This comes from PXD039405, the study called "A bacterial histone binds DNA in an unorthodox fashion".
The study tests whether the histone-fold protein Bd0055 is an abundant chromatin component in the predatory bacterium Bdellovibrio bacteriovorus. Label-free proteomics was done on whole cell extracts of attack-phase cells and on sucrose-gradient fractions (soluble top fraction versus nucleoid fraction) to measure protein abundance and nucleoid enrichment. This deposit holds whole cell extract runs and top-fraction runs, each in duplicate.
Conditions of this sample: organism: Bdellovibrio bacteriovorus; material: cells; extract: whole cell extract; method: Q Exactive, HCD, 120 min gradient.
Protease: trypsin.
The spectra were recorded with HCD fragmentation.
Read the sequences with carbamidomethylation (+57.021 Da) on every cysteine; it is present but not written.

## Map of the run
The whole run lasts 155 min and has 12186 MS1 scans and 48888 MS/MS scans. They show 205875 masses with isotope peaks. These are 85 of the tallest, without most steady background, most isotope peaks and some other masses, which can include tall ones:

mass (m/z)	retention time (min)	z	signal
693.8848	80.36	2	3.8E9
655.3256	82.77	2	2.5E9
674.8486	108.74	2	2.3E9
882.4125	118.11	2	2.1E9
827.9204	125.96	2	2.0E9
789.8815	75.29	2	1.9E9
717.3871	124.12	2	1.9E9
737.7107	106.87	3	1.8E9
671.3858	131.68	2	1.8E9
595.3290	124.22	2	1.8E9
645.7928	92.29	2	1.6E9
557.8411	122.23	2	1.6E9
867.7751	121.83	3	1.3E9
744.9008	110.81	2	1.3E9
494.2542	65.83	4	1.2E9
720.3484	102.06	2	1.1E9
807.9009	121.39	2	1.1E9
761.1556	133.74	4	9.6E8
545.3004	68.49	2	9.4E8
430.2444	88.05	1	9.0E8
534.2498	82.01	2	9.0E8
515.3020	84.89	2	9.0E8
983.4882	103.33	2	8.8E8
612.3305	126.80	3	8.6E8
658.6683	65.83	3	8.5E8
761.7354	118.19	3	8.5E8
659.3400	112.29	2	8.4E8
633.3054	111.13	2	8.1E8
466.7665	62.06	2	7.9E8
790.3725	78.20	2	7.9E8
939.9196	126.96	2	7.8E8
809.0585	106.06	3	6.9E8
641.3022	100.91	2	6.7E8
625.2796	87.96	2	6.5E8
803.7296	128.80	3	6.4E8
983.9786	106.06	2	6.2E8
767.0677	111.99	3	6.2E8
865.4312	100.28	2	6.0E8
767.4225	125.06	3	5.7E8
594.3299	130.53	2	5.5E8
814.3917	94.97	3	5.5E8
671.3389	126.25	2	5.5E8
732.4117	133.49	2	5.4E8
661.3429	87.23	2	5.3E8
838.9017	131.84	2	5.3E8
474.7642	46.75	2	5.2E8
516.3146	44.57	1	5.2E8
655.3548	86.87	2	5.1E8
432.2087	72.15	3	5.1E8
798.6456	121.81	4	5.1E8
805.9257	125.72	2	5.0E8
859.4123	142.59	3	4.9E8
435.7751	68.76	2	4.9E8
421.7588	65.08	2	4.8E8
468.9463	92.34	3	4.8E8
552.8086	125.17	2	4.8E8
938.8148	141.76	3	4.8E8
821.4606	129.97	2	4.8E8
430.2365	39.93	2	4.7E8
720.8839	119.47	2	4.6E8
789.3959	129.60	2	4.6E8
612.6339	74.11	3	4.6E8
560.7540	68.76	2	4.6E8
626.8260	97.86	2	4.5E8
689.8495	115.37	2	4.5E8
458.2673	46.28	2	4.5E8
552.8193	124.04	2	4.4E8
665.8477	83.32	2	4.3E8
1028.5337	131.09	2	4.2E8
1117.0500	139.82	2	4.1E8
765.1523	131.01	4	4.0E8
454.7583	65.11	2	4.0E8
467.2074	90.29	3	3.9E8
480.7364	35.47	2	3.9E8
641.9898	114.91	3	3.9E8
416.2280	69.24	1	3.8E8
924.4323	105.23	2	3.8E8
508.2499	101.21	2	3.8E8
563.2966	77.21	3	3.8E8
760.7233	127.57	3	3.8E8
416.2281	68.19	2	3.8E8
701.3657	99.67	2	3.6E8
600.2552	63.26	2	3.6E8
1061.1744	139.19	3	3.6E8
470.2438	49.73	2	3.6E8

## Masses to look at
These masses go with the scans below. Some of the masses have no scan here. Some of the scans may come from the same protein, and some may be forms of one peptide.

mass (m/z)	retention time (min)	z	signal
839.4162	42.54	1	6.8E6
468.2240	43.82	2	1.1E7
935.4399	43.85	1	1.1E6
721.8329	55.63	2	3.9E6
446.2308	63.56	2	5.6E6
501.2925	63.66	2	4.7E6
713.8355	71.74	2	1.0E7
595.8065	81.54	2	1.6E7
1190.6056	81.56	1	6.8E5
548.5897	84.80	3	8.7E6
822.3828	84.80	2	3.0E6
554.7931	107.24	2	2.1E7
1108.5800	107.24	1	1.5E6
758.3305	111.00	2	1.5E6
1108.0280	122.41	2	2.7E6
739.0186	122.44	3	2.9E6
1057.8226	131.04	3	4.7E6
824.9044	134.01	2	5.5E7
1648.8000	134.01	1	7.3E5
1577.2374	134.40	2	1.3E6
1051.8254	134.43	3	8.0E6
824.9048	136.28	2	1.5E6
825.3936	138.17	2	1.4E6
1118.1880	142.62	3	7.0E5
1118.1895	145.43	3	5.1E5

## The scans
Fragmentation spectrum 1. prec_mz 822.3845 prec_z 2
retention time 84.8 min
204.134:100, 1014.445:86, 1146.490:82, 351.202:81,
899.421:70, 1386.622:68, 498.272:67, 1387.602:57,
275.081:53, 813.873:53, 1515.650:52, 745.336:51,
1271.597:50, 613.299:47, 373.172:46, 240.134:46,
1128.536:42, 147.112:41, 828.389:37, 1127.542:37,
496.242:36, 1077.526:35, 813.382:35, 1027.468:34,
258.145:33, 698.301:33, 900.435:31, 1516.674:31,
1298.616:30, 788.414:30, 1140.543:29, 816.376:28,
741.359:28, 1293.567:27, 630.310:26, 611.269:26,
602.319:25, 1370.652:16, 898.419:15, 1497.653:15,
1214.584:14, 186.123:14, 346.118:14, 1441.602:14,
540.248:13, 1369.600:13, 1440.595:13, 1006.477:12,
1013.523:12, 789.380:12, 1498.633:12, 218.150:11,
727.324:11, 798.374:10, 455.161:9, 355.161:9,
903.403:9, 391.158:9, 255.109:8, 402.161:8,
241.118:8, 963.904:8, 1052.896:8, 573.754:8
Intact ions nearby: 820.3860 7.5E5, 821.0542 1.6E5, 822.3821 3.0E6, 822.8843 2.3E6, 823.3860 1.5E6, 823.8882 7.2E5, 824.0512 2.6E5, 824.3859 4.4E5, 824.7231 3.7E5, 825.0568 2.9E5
Marked peaks: 147.112 (y1 +K), 204.134 (y2 +G), 351.202 (y3 +F), 498.272 (y4 +F), 613.299 (y5 +D), 741.359 (y6 +Q), 828.389 (y7 +S), 899.421 (y8 +A), 1014.445 (y9 +D), 1127.542 (y10 +I), 1214.584 (y11 +S), 1271.597 (y12 +G), 1386.622 (y13 +D), 1515.650 (y14 +E), 258.145 (b2 +KE), 373.172 (b3 +D), 630.310 (b6 +GSI), 745.336 (b7 +D), 816.376 (b8 +A), 903.403 (b9 +S), 1146.490 (b11 +QD), 573.754 (b11++), 1293.567 (b12 +F), 1497.653 (b14 +FG), 186.123 (y2-H2O), 1369.600 (y13-NH3), 1498.633 (y14-NH3), 240.134 (b2-H2O), 241.118 (b2-NH3), 355.161 (b3-H2O), 727.324 (b7-H2O), 798.374 (b8-H2O), 602.319 (a6), 813.382 (precursor-H2O++), 813.873 (precursor-NH3++), 402.161 (internal DASQ), 1128.536 (y10 M+1)
Call: KEDGSIDASQDFFGK, 99%
From: Asparagine--tRNA ligase (asnS, Q6MP15)

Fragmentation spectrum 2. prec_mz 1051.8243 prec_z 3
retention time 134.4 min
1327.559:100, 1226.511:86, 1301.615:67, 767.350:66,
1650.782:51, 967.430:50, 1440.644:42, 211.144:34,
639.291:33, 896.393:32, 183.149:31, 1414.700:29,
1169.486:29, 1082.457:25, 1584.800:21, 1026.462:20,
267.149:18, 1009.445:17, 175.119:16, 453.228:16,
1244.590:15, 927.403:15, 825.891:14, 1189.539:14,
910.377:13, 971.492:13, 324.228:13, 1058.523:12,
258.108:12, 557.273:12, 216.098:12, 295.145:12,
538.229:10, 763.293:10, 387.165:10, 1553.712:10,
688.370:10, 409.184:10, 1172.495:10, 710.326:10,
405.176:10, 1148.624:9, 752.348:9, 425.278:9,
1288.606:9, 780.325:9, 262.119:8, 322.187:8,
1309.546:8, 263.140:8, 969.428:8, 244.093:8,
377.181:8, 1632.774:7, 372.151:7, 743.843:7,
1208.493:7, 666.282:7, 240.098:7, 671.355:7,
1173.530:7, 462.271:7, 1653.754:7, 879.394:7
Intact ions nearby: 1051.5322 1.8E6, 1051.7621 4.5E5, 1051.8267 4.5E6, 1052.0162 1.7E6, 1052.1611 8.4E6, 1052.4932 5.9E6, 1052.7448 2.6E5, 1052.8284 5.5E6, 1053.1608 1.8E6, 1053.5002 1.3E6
Marked peaks: 175.119 (y1 +R), 322.187 (y2 +F), 453.228 (y3 +M), 639.291 (y5 +GE), 710.326 (y6 +A), 767.350 (y7 +G), 896.393 (y8 +E), 967.430 (y9 +A), 1082.457 (y10 +D), 1169.486 (y11 +S), 1226.511 (y12 +G), 1327.559 (y13 +T), 1440.644 (y14 +I), 1553.712 (y15 +I), 1650.782 (y16 +P), 825.891 (y16++), 1244.590 (y23++), 295.145 (b2 +FF), 409.184 (b3 +N), 538.229 (b4 +E), 666.282 (b5 +Q), 780.325 (b6 +N), 927.403 (b7 +F), 1026.462 (b8 +V), 1189.539 (b9 +Y), 1288.606 (b10 +V), 1208.493 (y12-H2O), 1309.546 (y13-H2O), 1632.774 (y16-H2O), 910.377 (b7-NH3), 1009.445 (b8-NH3), 1172.495 (b9-NH3), 267.149 (a2), 183.149 (internal PI-CO), 211.144 (internal PI), 216.098 (internal NT), 244.093 (internal NE), 262.119 (internal FN), 263.140 (internal VY), 324.228 (internal PII), 372.151 (internal NEQ), 377.181 (internal YVN), 425.278 (internal TPII)
Call: FFNEQNFVYVNTPIITGSDAEGAGEMFR, 99%
From: Asparagine--tRNA ligase (asnS, Q6MP15)
Probable co-eluting peptide: EQFLGLIGGESPAWEEALR, charge 2, m/z 1051.53; its peaks: 258.108 (b2), 405.176 (b3), 688.370 (b6), 971.492 (y8), 1058.523 (y9), 1301.615 (y12), 1414.700 (y13), 1584.800 (y15)

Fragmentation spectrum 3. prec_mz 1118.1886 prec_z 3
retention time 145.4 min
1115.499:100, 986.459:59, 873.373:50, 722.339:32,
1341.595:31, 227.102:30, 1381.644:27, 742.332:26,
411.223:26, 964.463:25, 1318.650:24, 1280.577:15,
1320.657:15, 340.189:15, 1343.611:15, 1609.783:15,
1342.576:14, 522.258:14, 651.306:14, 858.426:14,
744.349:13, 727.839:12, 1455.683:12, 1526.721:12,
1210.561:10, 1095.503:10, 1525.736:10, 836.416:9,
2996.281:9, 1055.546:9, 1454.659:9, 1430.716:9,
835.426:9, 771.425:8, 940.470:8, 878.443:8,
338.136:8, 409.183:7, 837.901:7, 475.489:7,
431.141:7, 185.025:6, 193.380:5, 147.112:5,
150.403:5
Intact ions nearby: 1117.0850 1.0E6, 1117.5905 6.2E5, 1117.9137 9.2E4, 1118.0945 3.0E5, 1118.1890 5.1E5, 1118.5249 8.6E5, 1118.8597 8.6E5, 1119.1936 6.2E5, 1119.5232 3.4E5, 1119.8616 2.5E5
Marked peaks: 147.112 (y1 +K), 522.258 (y4 +DM[+15.9949]I), 651.306 (y5 +E), 722.339 (y6 +A), 835.426 (y7 +L), 964.463 (y8 +E), 1095.503 (y9 +M), 1280.577 (y11 +AN), 1381.644 (y12 +T), 409.183 (b4), 742.332 (b6 +FW), 873.373 (b7 +M), 986.459 (b8 +I), 1115.499 (b9 +E), 1341.595 (b11 +PE), 1454.659 (b12 +I), 727.839 (b12++), 1525.736 (b13 +A), 771.425 (y7-CH4SO), 1430.716 (y13-CH4SO), 227.102 (internal EP), 340.189 (internal IEP), 411.223 (internal PEIA)
Call: HAAEFWMIEPEIAFADLTANMELAEDM[+15.9949]IK, 99%
From: Asparagine--tRNA ligase (asnS, Q6MP15)

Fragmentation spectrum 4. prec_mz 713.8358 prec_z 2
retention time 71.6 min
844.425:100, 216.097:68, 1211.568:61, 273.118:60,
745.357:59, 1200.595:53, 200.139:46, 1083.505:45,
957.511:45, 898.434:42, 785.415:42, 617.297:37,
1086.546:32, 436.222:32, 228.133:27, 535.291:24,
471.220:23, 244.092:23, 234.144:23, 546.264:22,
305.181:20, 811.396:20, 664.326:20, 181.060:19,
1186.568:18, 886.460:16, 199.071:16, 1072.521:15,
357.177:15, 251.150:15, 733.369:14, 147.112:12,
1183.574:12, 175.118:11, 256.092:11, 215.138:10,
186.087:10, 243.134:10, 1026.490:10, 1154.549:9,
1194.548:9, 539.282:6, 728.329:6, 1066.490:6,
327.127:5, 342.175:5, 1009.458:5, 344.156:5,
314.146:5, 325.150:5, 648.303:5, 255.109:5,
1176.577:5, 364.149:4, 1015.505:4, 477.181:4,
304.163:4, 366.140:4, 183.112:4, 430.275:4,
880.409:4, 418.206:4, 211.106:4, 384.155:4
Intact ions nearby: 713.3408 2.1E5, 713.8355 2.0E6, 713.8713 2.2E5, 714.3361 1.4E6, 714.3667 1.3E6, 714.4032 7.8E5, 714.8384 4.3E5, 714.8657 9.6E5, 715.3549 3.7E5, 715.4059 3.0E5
Marked peaks: 147.112 (y1 +K), 234.144 (y2 +S), 305.181 (y3 +A), 436.222 (y4 +M), 535.291 (y5 +V), 664.326 (y6 +E), 811.396 (y7 +F), 898.434 (y8 +S), 1026.490 (y9 +Q), 1083.505 (y10 +G), 1154.549 (y11 +A), 1211.568 (y12 +G), 216.097 (b2 +SQ), 273.118 (b3 +G), 344.156 (b4 +A), 418.206 (y4-H2O), 880.409 (y8-H2O), 1009.458 (y9-NH3), 1066.490 (y10-NH3), 1194.548 (y12-NH3), 199.071 (b2-NH3), 255.109 (b3-H2O), 256.092 (b3-NH3), 327.127 (b4-NH3), 384.155 (b5-NH3), 186.087 (internal QG), 314.146 (internal QGAG), 364.149 (internal SFE)
Call: SQGAGQSFEVMASK, 99%
From: Asparagine--tRNA ligase (asnS, Q6MP15)
Probable co-eluting peptide: NLNEIVQANQER, charge 2, m/z 714.37; its peaks: 175.118 (y1), 228.133 (b2), 304.163 (y2), 342.175 (b3), 471.220 (b4), 546.264 (y4), 617.297 (y5), 745.357 (y6), 844.425 (y7), 957.511 (y8), 1086.546 (y9), 1200.595 (y10)

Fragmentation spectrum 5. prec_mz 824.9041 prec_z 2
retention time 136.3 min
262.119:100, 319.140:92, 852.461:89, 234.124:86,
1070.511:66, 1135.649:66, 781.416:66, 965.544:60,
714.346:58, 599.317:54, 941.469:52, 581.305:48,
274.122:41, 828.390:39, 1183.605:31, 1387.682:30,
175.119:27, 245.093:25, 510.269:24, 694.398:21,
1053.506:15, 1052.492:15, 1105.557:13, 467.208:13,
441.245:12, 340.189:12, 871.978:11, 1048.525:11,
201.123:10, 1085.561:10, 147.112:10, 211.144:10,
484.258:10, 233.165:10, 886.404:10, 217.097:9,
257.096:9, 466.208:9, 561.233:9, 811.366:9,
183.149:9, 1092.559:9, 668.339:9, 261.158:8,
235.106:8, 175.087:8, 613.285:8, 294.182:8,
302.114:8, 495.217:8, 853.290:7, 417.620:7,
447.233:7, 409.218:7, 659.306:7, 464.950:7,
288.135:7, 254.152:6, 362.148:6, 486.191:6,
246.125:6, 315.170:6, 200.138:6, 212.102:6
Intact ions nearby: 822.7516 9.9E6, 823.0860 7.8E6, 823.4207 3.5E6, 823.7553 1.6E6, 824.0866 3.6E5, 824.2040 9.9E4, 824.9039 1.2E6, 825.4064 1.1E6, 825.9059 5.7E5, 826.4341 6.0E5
Marked peaks: 147.112 (y1 +K), 294.182 (y2 +F), 441.245 (y3 +F), 599.317 (y5 +GT), 714.346 (y6 +D), 828.390 (y7 +N), 941.469 (y8 +L), 1070.511 (y9 +E), 1183.605 (y10 +I), 1387.682 (y12 +GF), 262.119 (b2 +NF), 319.140 (b3 +G), 466.208 (b4 +F), 581.305 (y5-H2O), 811.366 (y7-NH3), 1052.492 (y9-H2O), 245.093 (b2-NH3), 302.114 (b3-NH3), 234.124 (a2), 233.165 (internal FI-CO), 261.158 (internal FI)
Call: NFGFIELNDGTFFK, 99%
From: Asparagine--tRNA ligase (asnS, Q6MP15)

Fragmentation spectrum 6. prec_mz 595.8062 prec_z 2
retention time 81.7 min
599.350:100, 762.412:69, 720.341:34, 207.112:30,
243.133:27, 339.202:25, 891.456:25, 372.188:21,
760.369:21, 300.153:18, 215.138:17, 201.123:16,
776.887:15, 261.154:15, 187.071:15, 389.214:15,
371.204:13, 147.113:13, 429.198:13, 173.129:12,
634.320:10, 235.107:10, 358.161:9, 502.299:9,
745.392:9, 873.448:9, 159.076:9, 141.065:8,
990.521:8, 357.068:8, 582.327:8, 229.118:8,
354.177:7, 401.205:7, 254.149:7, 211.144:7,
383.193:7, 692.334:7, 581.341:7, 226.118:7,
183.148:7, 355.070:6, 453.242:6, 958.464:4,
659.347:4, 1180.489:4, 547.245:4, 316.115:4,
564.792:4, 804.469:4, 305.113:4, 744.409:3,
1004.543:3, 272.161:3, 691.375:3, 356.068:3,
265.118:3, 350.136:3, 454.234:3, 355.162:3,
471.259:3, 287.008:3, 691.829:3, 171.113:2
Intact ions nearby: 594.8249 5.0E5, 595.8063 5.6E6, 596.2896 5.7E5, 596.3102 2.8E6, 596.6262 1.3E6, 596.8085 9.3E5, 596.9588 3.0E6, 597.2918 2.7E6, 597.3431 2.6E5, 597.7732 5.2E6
Marked peaks: 147.113 (y1 +K), 261.154 (y2 +N), 389.214 (y3 +Q), 502.299 (y4 +L), 599.350 (y5 +P), 762.412 (y6 +Y), 891.456 (y7 +E), 1004.543 (y8 +L), 187.071 (b2 +AD), 300.153 (b3 +L), 429.198 (b4 +E), 371.204 (y3-H2O), 372.188 (y3-NH3), 582.327 (y5-NH3), 745.392 (y6-NH3), 873.448 (y7-H2O), 159.076 (a2), 272.161 (a3), 401.205 (a4), 183.148 (internal PL-CO), 201.123 (internal DL-CO), 211.144 (internal PL), 215.138 (internal LE-CO), 229.118 (internal DL), 243.133 (internal LE), 339.202 (internal PLQ), 358.161 (internal DLE), 453.242 (internal PLQN)
Call: ADLEYPLQNK, 99%
From: Asparagine--tRNA ligase (asnS, Q6MP15)

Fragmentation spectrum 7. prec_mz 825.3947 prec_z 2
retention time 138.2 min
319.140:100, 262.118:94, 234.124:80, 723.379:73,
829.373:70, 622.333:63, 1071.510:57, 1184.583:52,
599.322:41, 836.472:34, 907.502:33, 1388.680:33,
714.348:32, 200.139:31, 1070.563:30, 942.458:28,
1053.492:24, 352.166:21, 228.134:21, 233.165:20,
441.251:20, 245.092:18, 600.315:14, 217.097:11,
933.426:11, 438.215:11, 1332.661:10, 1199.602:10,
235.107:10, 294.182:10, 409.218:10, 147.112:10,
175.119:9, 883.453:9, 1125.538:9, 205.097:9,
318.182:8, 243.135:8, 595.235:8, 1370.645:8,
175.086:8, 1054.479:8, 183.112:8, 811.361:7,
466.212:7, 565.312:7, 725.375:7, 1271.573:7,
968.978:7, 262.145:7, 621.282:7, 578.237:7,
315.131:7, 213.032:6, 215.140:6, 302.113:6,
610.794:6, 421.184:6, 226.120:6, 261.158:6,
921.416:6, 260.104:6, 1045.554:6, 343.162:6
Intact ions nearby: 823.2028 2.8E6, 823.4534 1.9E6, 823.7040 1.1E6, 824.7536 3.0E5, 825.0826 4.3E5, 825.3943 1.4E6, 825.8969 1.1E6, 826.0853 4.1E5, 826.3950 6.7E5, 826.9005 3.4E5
Relative to scan 5, this peptide measures about 0.98 Da heavier. The peaks in common include scan 5's b2, b3, b4, y1, y2, y3, y5 and y6. Shifted by that mass: scan 5's y7 to 829.373, y8 to 942.458, y9 to 1071.510, y10 to 1184.583, y12 to 1388.680.
Marked peaks: 147.112 (y1 +K), 294.182 (y2 +F), 441.251 (y3 +F), 599.322 (y5 +GT), 714.348 (y6 +D), 829.373 (y7 +N[+0.9840]), 942.458 (y8 +L), 1071.510 (y9 +E), 1184.583 (y10 +I), 1388.680 (y12 +GF), 262.118 (b2 +NF), 319.140 (b3 +G), 466.212 (b4 +F), 811.361 (y7-H2O), 1053.492 (y9-H2O), 1054.479 (y9-NH3), 1370.645 (y12-H2O), 245.092 (b2-NH3), 302.113 (b3-NH3), 234.124 (a2), 438.215 (a4), 205.097 (internal FG), 215.140 (internal IE-CO), 233.165 (internal FI-CO), 243.135 (internal IE), 261.158 (internal FI), 318.182 (internal GFI), 352.166 (internal FGF)
Call: NFGFIELN[+0.9840]DGTFFK, 99%
From: Asparagine--tRNA ligase (asnS, Q6MP15)

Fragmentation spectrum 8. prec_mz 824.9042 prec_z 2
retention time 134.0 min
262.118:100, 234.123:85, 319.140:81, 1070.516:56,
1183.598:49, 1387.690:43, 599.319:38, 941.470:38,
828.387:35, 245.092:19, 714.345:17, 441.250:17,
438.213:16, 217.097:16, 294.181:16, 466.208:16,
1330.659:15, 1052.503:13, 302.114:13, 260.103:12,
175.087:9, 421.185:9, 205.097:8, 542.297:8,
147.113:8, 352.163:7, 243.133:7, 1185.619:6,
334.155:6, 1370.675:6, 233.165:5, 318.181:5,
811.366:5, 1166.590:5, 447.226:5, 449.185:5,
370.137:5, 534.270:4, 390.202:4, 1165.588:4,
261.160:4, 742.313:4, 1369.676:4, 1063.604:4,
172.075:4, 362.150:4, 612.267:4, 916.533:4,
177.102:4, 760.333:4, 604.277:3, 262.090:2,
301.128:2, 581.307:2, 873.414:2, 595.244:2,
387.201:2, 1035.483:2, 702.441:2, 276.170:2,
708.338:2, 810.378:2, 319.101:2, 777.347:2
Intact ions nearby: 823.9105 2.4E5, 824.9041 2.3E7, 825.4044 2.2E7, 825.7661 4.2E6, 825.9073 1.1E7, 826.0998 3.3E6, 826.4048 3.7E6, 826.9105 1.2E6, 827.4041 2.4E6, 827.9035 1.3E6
Same precursor as scan 5, but 2 min earlier. Shared peaks include that scan's y3, y5, y6, y7, y8, y9, y10 and y12.
Marked peaks: 147.113 (y1 +K), 294.181 (y2 +F), 441.250 (y3 +F), 542.297 (y4 +T), 599.319 (y5 +G), 714.345 (y6 +D), 828.387 (y7 +N), 941.470 (y8 +L), 1070.516 (y9 +E), 1183.598 (y10 +I), 1330.659 (y11 +F), 1387.690 (y12 +G), 262.118 (b2 +NF), 319.140 (b3 +G), 466.208 (b4 +F), 708.338 (b6 +IE), 276.170 (y2-H2O), 581.307 (y5-H2O), 810.378 (y7-H2O), 811.366 (y7-NH3), 1052.503 (y9-H2O), 1165.588 (y10-H2O), 1369.676 (y12-H2O), 245.092 (b2-NH3), 301.128 (b3-H2O), 302.114 (b3-NH3), 449.185 (b4-NH3), 234.123 (a2), 438.213 (a4), 177.102 (internal FG-CO), 205.097 (internal FG), 233.165 (internal FI-CO), 243.133 (internal IE), 261.160 (internal FI), 318.181 (internal GFI), 352.163 (internal FGF), 390.202 (internal FIE), 447.226 (internal GFIE), 1166.590 (y10-H2O M+1), 1370.675 (y12-H2O M+1)
Call: NFGFIELNDGTFFK, 99%
From: Asparagine--tRNA ligase (asnS, Q6MP15)

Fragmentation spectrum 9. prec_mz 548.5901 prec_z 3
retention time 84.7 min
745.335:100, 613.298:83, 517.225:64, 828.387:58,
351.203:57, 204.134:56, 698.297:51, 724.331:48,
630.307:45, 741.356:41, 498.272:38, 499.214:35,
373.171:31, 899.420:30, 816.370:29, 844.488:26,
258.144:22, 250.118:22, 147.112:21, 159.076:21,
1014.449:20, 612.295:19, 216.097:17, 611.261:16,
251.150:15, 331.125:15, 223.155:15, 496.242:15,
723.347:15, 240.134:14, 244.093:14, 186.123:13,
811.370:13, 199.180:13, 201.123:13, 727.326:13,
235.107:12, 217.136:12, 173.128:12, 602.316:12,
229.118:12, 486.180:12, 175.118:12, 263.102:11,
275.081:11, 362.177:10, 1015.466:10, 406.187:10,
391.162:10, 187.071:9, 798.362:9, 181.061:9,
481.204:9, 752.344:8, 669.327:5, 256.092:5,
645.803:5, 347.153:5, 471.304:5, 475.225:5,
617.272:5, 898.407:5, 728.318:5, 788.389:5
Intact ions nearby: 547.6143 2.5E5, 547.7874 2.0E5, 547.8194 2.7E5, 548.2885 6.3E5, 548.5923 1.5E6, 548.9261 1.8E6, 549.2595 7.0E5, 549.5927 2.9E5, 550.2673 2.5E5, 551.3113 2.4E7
The same neutral mass as scan 1, in a different charge state and at about the same time. Recurring here: that scan's y2, y3, y4, y5, y6, y7, y8 and y9.
Marked peaks: 147.112 (y1 +K), 204.134 (y2 +G), 351.203 (y3 +F), 498.272 (y4 +F), 613.298 (y5 +D), 741.356 (y6 +Q), 828.387 (y7 +S), 899.420 (y8 +A), 1014.449 (y9 +D), 258.144 (b2 +KE), 373.171 (b3 +D), 517.225 (b5 +GS), 630.307 (b6 +I), 745.335 (b7 +D), 816.370 (b8 +A), 186.123 (y2-H2O), 723.347 (y6-H2O), 724.331 (y6-NH3), 362.177 (y6-H2O++), 406.187 (y7-NH3++), 240.134 (b2-H2O), 499.214 (b5-H2O), 612.295 (b6-H2O), 727.326 (b7-H2O), 798.362 (b8-H2O), 602.316 (a6), 159.076 (internal AS), 173.128 (internal SI-CO), 187.071 (internal DA), 201.123 (internal SI), 216.097 (internal SQ), 229.118 (internal ID), 235.107 (internal DF-CO), 244.093 (internal QD), 263.102 (internal DF), 331.125 (internal SQD), 391.162 (internal QDF)
Call: KEDGSIDASQDFFGK, 99%
From: Asparagine--tRNA ligase (asnS, Q6MP15)

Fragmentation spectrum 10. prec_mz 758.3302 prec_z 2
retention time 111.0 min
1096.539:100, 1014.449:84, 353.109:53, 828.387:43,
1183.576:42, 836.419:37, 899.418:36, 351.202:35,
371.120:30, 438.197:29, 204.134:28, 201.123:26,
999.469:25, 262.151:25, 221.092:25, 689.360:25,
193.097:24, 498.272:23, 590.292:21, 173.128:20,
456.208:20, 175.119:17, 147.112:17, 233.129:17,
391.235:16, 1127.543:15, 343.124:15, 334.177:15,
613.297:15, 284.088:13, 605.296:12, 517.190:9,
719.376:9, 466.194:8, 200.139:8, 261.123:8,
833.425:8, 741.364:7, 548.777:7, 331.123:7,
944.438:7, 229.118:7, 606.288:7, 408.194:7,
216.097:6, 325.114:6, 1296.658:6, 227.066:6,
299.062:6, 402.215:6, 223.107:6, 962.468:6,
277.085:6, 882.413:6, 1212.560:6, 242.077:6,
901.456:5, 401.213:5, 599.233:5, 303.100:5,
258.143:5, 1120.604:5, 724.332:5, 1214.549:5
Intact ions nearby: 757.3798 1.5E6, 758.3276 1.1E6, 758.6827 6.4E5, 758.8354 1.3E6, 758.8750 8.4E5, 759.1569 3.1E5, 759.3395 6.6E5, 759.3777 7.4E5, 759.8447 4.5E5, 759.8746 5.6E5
Compared with scan 9, the neutral mass is about 128.10 Da lighter. Shared peaks include that scan's y1, y2, y3, y4, y5, y7, y8 and y9.
Marked peaks: 147.112 (y1 +K), 204.134 (y2 +G), 351.202 (y3 +F), 498.272 (y4 +F), 613.297 (y5 +D), 828.387 (y7 +SQ), 899.418 (y8 +A), 1014.449 (y9 +D), 1127.543 (y10 +I), 334.177 (y3-NH3), 724.332 (y6-NH3), 227.066 (b2-H2O), 284.088 (b3-H2O), 371.120 (b4-H2O), 599.233 (b6-H2O), 258.143 (internal GSI), 331.123 (internal SQD)
Call: EDGSIDASQDFFGK, 99%
From: Asparagine--tRNA ligase (asnS, Q6MP15)
Probable co-eluting peptide: GYLSPYFVTNAER, charge 2, m/z 758.88; its peaks: 175.119 (y1), 221.092 (b2), 689.360 (y6), 836.419 (y7), 1096.539 (y9), 1183.576 (y10), 1296.658 (y11)

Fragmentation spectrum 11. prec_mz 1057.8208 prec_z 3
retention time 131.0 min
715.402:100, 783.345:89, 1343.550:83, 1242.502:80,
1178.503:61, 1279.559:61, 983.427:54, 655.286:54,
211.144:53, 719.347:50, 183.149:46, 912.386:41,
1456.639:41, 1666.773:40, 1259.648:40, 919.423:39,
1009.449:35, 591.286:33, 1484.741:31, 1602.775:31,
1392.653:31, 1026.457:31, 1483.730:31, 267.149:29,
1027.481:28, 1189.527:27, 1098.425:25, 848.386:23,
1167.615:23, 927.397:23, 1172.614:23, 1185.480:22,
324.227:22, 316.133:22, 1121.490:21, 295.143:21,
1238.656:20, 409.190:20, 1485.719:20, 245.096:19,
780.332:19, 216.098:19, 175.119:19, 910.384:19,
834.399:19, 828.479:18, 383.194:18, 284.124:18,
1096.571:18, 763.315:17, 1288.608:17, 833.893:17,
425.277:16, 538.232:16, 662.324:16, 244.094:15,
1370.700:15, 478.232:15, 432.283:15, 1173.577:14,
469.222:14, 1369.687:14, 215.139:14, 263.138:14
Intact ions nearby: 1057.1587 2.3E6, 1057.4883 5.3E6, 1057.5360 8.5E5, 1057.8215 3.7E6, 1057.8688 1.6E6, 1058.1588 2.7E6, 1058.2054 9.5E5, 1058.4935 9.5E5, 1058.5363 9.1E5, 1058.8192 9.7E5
Marked peaks: 175.119 (y1 +R), 469.222 (y3 +M[+15.9949]F), 655.286 (y5 +GE), 783.345 (y7 +GA), 912.386 (y8 +E), 983.427 (y9 +A), 1185.480 (y11 +SD), 1242.502 (y12 +G), 1343.550 (y13 +T), 1456.639 (y14 +I), 1666.773 (y16 +PI), 833.893 (y16++), 295.143 (b2 +FF), 409.190 (b3 +N), 538.232 (b4 +E), 780.332 (b6 +QN), 927.397 (b7 +F), 1026.457 (b8 +V), 1189.527 (b9 +Y), 1288.608 (b10 +V), 591.286 (y5-CH4SO), 662.324 (y6-CH4SO), 719.347 (y7-CH4SO), 848.386 (y8-CH4SO), 919.423 (y9-CH4SO), 1121.490 (y11-CH4SO), 1178.503 (y12-CH4SO), 1279.559 (y13-CH4SO), 1602.775 (y16-CH4SO), 1009.449 (b8-NH3), 267.149 (a2), 183.149 (internal PI-CO), 211.144 (internal PI), 215.139 (internal IT), 216.098 (internal NE-CO), 244.094 (internal NE), 263.138 (internal VY), 324.227 (internal PII), 425.277 (internal TPII), 834.399 (y16++ M+1)
Call: FFNEQNFVYVN[+0.9840]TPIITGSDAEGAGEM[+15.9949]FR with an M+1 precursor, 70%; else FFNEQNFVYVNTPIITGSDAEGAGEM[+15.9949]FR with an M+2 precursor, 20%
Deamidation and a 13C precursor both add about 1 Da.
From: Asparagine--tRNA ligase (asnS, Q6MP15)

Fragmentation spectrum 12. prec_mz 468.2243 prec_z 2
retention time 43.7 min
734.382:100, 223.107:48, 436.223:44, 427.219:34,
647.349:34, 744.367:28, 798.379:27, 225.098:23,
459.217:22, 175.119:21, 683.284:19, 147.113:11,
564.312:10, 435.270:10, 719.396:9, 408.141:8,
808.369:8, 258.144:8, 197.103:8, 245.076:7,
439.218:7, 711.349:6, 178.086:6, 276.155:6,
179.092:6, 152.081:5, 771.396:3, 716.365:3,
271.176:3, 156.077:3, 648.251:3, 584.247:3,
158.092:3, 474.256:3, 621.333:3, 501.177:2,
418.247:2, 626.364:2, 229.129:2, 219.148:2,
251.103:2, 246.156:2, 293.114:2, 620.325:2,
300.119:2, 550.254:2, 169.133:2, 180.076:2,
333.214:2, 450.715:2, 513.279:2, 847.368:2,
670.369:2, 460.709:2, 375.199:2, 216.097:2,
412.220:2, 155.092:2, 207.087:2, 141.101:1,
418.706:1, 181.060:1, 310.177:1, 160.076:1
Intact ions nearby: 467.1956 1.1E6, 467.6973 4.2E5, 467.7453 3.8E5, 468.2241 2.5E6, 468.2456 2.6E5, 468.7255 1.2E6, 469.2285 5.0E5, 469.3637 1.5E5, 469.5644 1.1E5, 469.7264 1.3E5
Marked peaks: 175.119 (y1 +R), 435.270 (y3 +FL), 564.312 (y4 +E), 711.349 (y5 +M[+15.9949]), 798.379 (y6 +S), 225.098 (b2 +HS), 501.177 (b4 +M[+15.9949]E), 158.092 (y1-NH3), 271.176 (y2-NH3), 418.247 (y3-NH3), 647.349 (y5-CH4SO), 734.382 (y6-CH4SO), 207.087 (b2-H2O), 584.247 (b5-CH4SO), 197.103 (a2), 436.223 (precursor-CH4SO++), 459.217 (precursor-H2O++)
Call: HSM[+15.9949]EFLR, 99%
From: Asparagine--tRNA ligase (asnS, Q6MP15)

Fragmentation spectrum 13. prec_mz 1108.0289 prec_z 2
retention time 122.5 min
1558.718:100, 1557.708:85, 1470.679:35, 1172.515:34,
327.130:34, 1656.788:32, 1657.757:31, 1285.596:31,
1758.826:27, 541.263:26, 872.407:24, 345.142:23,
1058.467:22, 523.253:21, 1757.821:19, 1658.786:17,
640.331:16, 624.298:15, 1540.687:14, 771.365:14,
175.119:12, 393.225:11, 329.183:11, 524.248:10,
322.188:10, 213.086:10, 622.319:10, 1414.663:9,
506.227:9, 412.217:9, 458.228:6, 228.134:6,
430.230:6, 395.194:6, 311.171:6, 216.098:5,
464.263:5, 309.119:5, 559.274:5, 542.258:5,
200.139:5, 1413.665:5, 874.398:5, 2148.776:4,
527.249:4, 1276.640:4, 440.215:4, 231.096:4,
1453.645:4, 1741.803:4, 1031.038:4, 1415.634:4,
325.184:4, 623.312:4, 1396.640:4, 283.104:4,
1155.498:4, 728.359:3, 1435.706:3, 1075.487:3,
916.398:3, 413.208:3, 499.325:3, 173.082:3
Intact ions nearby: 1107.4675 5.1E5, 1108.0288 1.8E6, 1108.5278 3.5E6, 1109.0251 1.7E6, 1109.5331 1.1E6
Marked peaks: 175.119 (y1 +R), 322.188 (y2 +F), 393.225 (y3 +A), 464.263 (y4 +A), 624.298 (y5 +C), 771.365 (y6 +F), 872.407 (y7 +T), 1058.467 (y9 +GE), 1172.515 (y10 +N), 1285.596 (y11 +L), 1413.665 (y12 +Q), 1470.679 (y13 +G), 1557.708 (y14 +S), 1656.788 (y15 +V), 1757.821 (y16 +T), 231.096 (b2 +ET), 345.142 (b3 +N), 458.228 (b4 +L), 559.274 (b5 +T), 1155.498 (y10-NH3), 1396.640 (y12-NH3), 1453.645 (y13-NH3), 1540.687 (y14-NH3), 213.086 (b2-H2O), 327.130 (b3-H2O), 440.215 (b4-H2O), 541.263 (b5-H2O), 640.331 (b6-H2O), 728.359 (b7-NH3), 430.230 (a4), 200.139 (internal NL-CO), 216.098 (internal TN), 228.134 (internal NL), 311.171 (internal TNL-H2O), 329.183 (internal TNL), 1558.718 (y14 M+1), 1758.826 (y16 M+1)
Call: ETNLTVSGQLNGETFCAAFR, 99%
From: Asparagine--tRNA ligase (asnS, Q6MP15)

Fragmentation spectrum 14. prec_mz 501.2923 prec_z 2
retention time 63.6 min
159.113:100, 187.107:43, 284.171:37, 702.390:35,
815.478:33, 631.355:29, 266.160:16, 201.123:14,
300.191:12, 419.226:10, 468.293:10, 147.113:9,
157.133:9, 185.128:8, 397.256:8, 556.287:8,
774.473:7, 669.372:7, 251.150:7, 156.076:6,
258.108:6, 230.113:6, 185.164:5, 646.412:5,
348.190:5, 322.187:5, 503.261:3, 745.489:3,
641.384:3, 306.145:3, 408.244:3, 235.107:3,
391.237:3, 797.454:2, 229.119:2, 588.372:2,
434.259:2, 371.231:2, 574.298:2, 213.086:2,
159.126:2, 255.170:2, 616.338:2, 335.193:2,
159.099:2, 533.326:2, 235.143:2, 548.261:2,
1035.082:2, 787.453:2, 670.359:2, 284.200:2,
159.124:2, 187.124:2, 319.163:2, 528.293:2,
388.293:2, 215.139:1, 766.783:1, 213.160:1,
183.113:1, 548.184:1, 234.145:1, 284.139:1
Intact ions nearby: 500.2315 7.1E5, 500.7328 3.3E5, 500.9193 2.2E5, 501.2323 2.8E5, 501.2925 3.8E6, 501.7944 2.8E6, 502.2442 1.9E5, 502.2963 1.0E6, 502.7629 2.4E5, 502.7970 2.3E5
Marked peaks: 147.113 (y1 +K), 284.171 (y2 +H), 397.256 (y3 +I), 468.293 (y4 +A), 631.355 (y5 +Y), 702.390 (y6 +A), 815.478 (y7 +L), 408.244 (y7++), 187.107 (b2 +SV), 300.191 (b3 +L), 371.231 (b4 +A), 266.160 (y2-H2O), 159.113 (a2), 157.133 (internal LA-CO), 185.128 (internal LA), 185.164 (internal VL-CO), 213.160 (internal VL), 235.107 (internal AY), 251.150 (internal IH), 306.145 (internal AYA), 322.187 (internal AIH), 348.190 (internal LAY), 419.226 (internal LAYA)
Call: SVLAYAIHK, 99%
From: Asparagine--tRNA ligase (asnS, Q6MP15)

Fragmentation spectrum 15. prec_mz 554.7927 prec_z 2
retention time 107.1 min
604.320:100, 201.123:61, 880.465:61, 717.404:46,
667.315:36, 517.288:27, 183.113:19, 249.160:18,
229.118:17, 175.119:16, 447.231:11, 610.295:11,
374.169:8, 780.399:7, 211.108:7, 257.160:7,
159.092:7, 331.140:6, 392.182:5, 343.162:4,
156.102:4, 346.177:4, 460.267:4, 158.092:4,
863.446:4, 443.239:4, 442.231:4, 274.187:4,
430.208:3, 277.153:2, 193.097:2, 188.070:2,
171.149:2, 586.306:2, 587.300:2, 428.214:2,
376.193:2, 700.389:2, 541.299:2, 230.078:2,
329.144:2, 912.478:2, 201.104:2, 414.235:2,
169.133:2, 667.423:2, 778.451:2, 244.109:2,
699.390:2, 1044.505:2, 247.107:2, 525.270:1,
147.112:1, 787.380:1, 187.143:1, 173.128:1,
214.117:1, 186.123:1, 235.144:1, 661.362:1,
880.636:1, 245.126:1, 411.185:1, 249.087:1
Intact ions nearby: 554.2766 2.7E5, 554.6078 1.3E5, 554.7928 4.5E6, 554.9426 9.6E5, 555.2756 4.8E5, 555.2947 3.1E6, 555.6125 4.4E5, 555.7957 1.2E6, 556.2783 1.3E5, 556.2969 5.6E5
Marked peaks: 175.119 (y1 +R), 274.187 (y2 +V), 460.267 (y3 +W), 517.288 (y4 +G), 604.320 (y5 +S), 717.404 (y6 +L), 880.465 (y7 +Y), 229.118 (b2 +EV), 392.182 (b3 +Y), 158.092 (y1-NH3), 257.160 (y2-NH3), 443.239 (y3-NH3), 586.306 (y5-H2O), 699.390 (y6-H2O), 863.446 (y7-NH3), 211.108 (b2-H2O), 374.169 (b3-H2O), 201.123 (a2), 244.109 (internal GW), 249.160 (internal YL-CO), 277.153 (internal YL), 331.140 (internal SGW), 430.208 (internal SGWV), 159.092 (imm W)
Call: EVYLSGWVR, 99%
From: Asparagine--tRNA ligase (asnS, Q6MP15)

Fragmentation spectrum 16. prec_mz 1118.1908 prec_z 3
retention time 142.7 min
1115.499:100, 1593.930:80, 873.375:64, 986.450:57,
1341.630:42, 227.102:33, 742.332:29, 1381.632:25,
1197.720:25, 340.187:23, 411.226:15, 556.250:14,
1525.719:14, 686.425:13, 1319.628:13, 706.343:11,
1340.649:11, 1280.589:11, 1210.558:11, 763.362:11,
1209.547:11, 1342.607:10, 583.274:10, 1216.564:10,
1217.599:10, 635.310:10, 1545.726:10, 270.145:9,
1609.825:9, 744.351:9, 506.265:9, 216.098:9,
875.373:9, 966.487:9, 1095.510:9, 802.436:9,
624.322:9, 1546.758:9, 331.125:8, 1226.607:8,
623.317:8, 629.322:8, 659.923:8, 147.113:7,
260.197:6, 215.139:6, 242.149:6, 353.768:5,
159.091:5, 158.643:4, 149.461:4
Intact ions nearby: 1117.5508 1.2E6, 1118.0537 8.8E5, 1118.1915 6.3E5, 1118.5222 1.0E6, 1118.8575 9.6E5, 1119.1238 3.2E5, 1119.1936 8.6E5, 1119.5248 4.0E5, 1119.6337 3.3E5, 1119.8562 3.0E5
The same precursor as scan 3, but 3 min earlier. A modification may sit on another residue here, which would move the fragments between the two sites. The peaks in common include that scan's b7, b8, b9, b13, y1, y9, y11 and y12.
Marked peaks: 147.113 (y1 +K), 260.197 (y2 +I), 506.265 (y4 +DM), 635.310 (y5 +E), 706.343 (y6 +A), 1095.510 (y9 +M[+15.9949]EL), 1209.547 (y10 +N), 1280.589 (y11 +A), 1381.632 (y12 +T), 556.250 (b5), 742.332 (b6 +W), 873.375 (b7 +M), 986.450 (b8 +I), 1115.499 (b9 +E), 1525.719 (b13), 763.362 (b13++), 215.139 (internal LT), 227.102 (internal EP), 340.187 (internal IEP), 411.226 (internal PEIA), 159.091 (imm W), 1210.558 (y10 M+1)
Call: HAAEFWMIEPEIAFADLTANM[+15.9949]ELAEDMIK, 99%
From: Asparagine--tRNA ligase (asnS, Q6MP15)

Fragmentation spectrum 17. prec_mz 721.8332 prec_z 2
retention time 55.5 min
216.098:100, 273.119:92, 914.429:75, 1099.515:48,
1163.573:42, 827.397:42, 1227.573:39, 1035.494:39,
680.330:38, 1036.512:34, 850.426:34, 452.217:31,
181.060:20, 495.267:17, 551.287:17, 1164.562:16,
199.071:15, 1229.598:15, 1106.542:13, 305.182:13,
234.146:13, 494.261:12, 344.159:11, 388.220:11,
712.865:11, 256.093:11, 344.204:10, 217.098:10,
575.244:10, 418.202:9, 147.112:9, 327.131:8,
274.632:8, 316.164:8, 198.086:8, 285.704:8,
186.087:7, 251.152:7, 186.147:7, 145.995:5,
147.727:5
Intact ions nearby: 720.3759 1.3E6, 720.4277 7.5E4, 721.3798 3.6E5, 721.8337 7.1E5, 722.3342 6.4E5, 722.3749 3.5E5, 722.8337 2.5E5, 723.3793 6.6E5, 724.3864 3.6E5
Against scan 4, the neutral mass is about 15.99 Da heavier. Shared peaks include that scan's b2, b3, b4, y1, y2 and y3. Shifted by that mass: that scan's y4 to 452.217, y5 to 551.287, y6 to 680.330, y7 to 827.397, y8 to 914.429.
Marked peaks: 147.112 (y1 +K), 234.146 (y2 +S), 305.182 (y3 +A), 452.217 (y4 +M[+15.9949]), 551.287 (y5 +V), 680.330 (y6 +E), 827.397 (y7 +F), 914.429 (y8 +S), 1099.515 (y10 +GQ), 1227.573 (y12 +GA), 216.098 (b2 +SQ), 273.119 (b3 +G), 344.159 (b4 +A), 388.220 (y4-CH4SO), 850.426 (y8-CH4SO), 1106.542 (y11-CH4SO), 1163.573 (y12-CH4SO), 198.086 (b2-H2O), 199.071 (b2-NH3), 256.093 (b3-NH3), 327.131 (b4-NH3), 316.164 (a4), 186.087 (internal QG)
Call: SQGAGQSFEVM[+15.9949]ASK, 99%
From: Asparagine--tRNA ligase (asnS, Q6MP15)

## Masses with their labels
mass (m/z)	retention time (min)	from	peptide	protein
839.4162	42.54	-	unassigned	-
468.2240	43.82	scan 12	HSM[+15.9949]EFLR	asnS
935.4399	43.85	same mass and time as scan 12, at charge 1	HSM[+15.9949]EFLR	asnS
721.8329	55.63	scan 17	SQGAGQSFEVM[+15.9949]ASK	asnS
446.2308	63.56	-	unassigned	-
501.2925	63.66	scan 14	SVLAYAIHK	asnS
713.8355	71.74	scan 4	SQGAGQSFEVMASK	asnS
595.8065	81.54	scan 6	ADLEYPLQNK	asnS
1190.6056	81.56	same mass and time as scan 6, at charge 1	ADLEYPLQNK	asnS
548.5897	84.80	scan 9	KEDGSIDASQDFFGK	asnS
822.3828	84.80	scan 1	KEDGSIDASQDFFGK	asnS
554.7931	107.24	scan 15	EVYLSGWVR	asnS
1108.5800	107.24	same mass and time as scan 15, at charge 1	EVYLSGWVR	asnS
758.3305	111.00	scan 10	EDGSIDASQDFFGK	asnS
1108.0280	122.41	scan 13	ETNLTVSGQLNGETFCAAFR	asnS
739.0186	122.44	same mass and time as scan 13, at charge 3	ETNLTVSGQLNGETFCAAFR	asnS
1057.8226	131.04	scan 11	FFNEQNFVYVN[+0.9840]TPIITGSDAEGAGEM[+15.9949]FR with an M+1 precursor (uncertain)	asnS
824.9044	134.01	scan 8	NFGFIELNDGTFFK	asnS
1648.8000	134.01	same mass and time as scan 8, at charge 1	NFGFIELNDGTFFK	asnS
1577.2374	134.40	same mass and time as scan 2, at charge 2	FFNEQNFVYVNTPIITGSDAEGAGEMFR	asnS
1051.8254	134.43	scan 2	FFNEQNFVYVNTPIITGSDAEGAGEMFR	asnS
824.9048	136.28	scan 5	NFGFIELNDGTFFK	asnS
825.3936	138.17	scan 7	NFGFIELN[+0.9840]DGTFFK	asnS
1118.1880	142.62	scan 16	HAAEFWMIEPEIAFADLTANM[+15.9949]ELAEDMIK	asnS
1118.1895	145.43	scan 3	HAAEFWMIEPEIAFADLTANMELAEDM[+15.9949]IK	asnS

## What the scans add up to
- Scans 1, 2, 3, 4, 5, 6, 7, 8, 9, 10, 11, 12, 13, 14, 15, 16 and 17: 11 peptides of Asparagine--tRNA ligase (asnS, Q6MP15). These scans cover residues 71-79, 86-99, 133-146, 153-162, 164-170, 190-226, 238-272 and 291-319 of its 514 residues.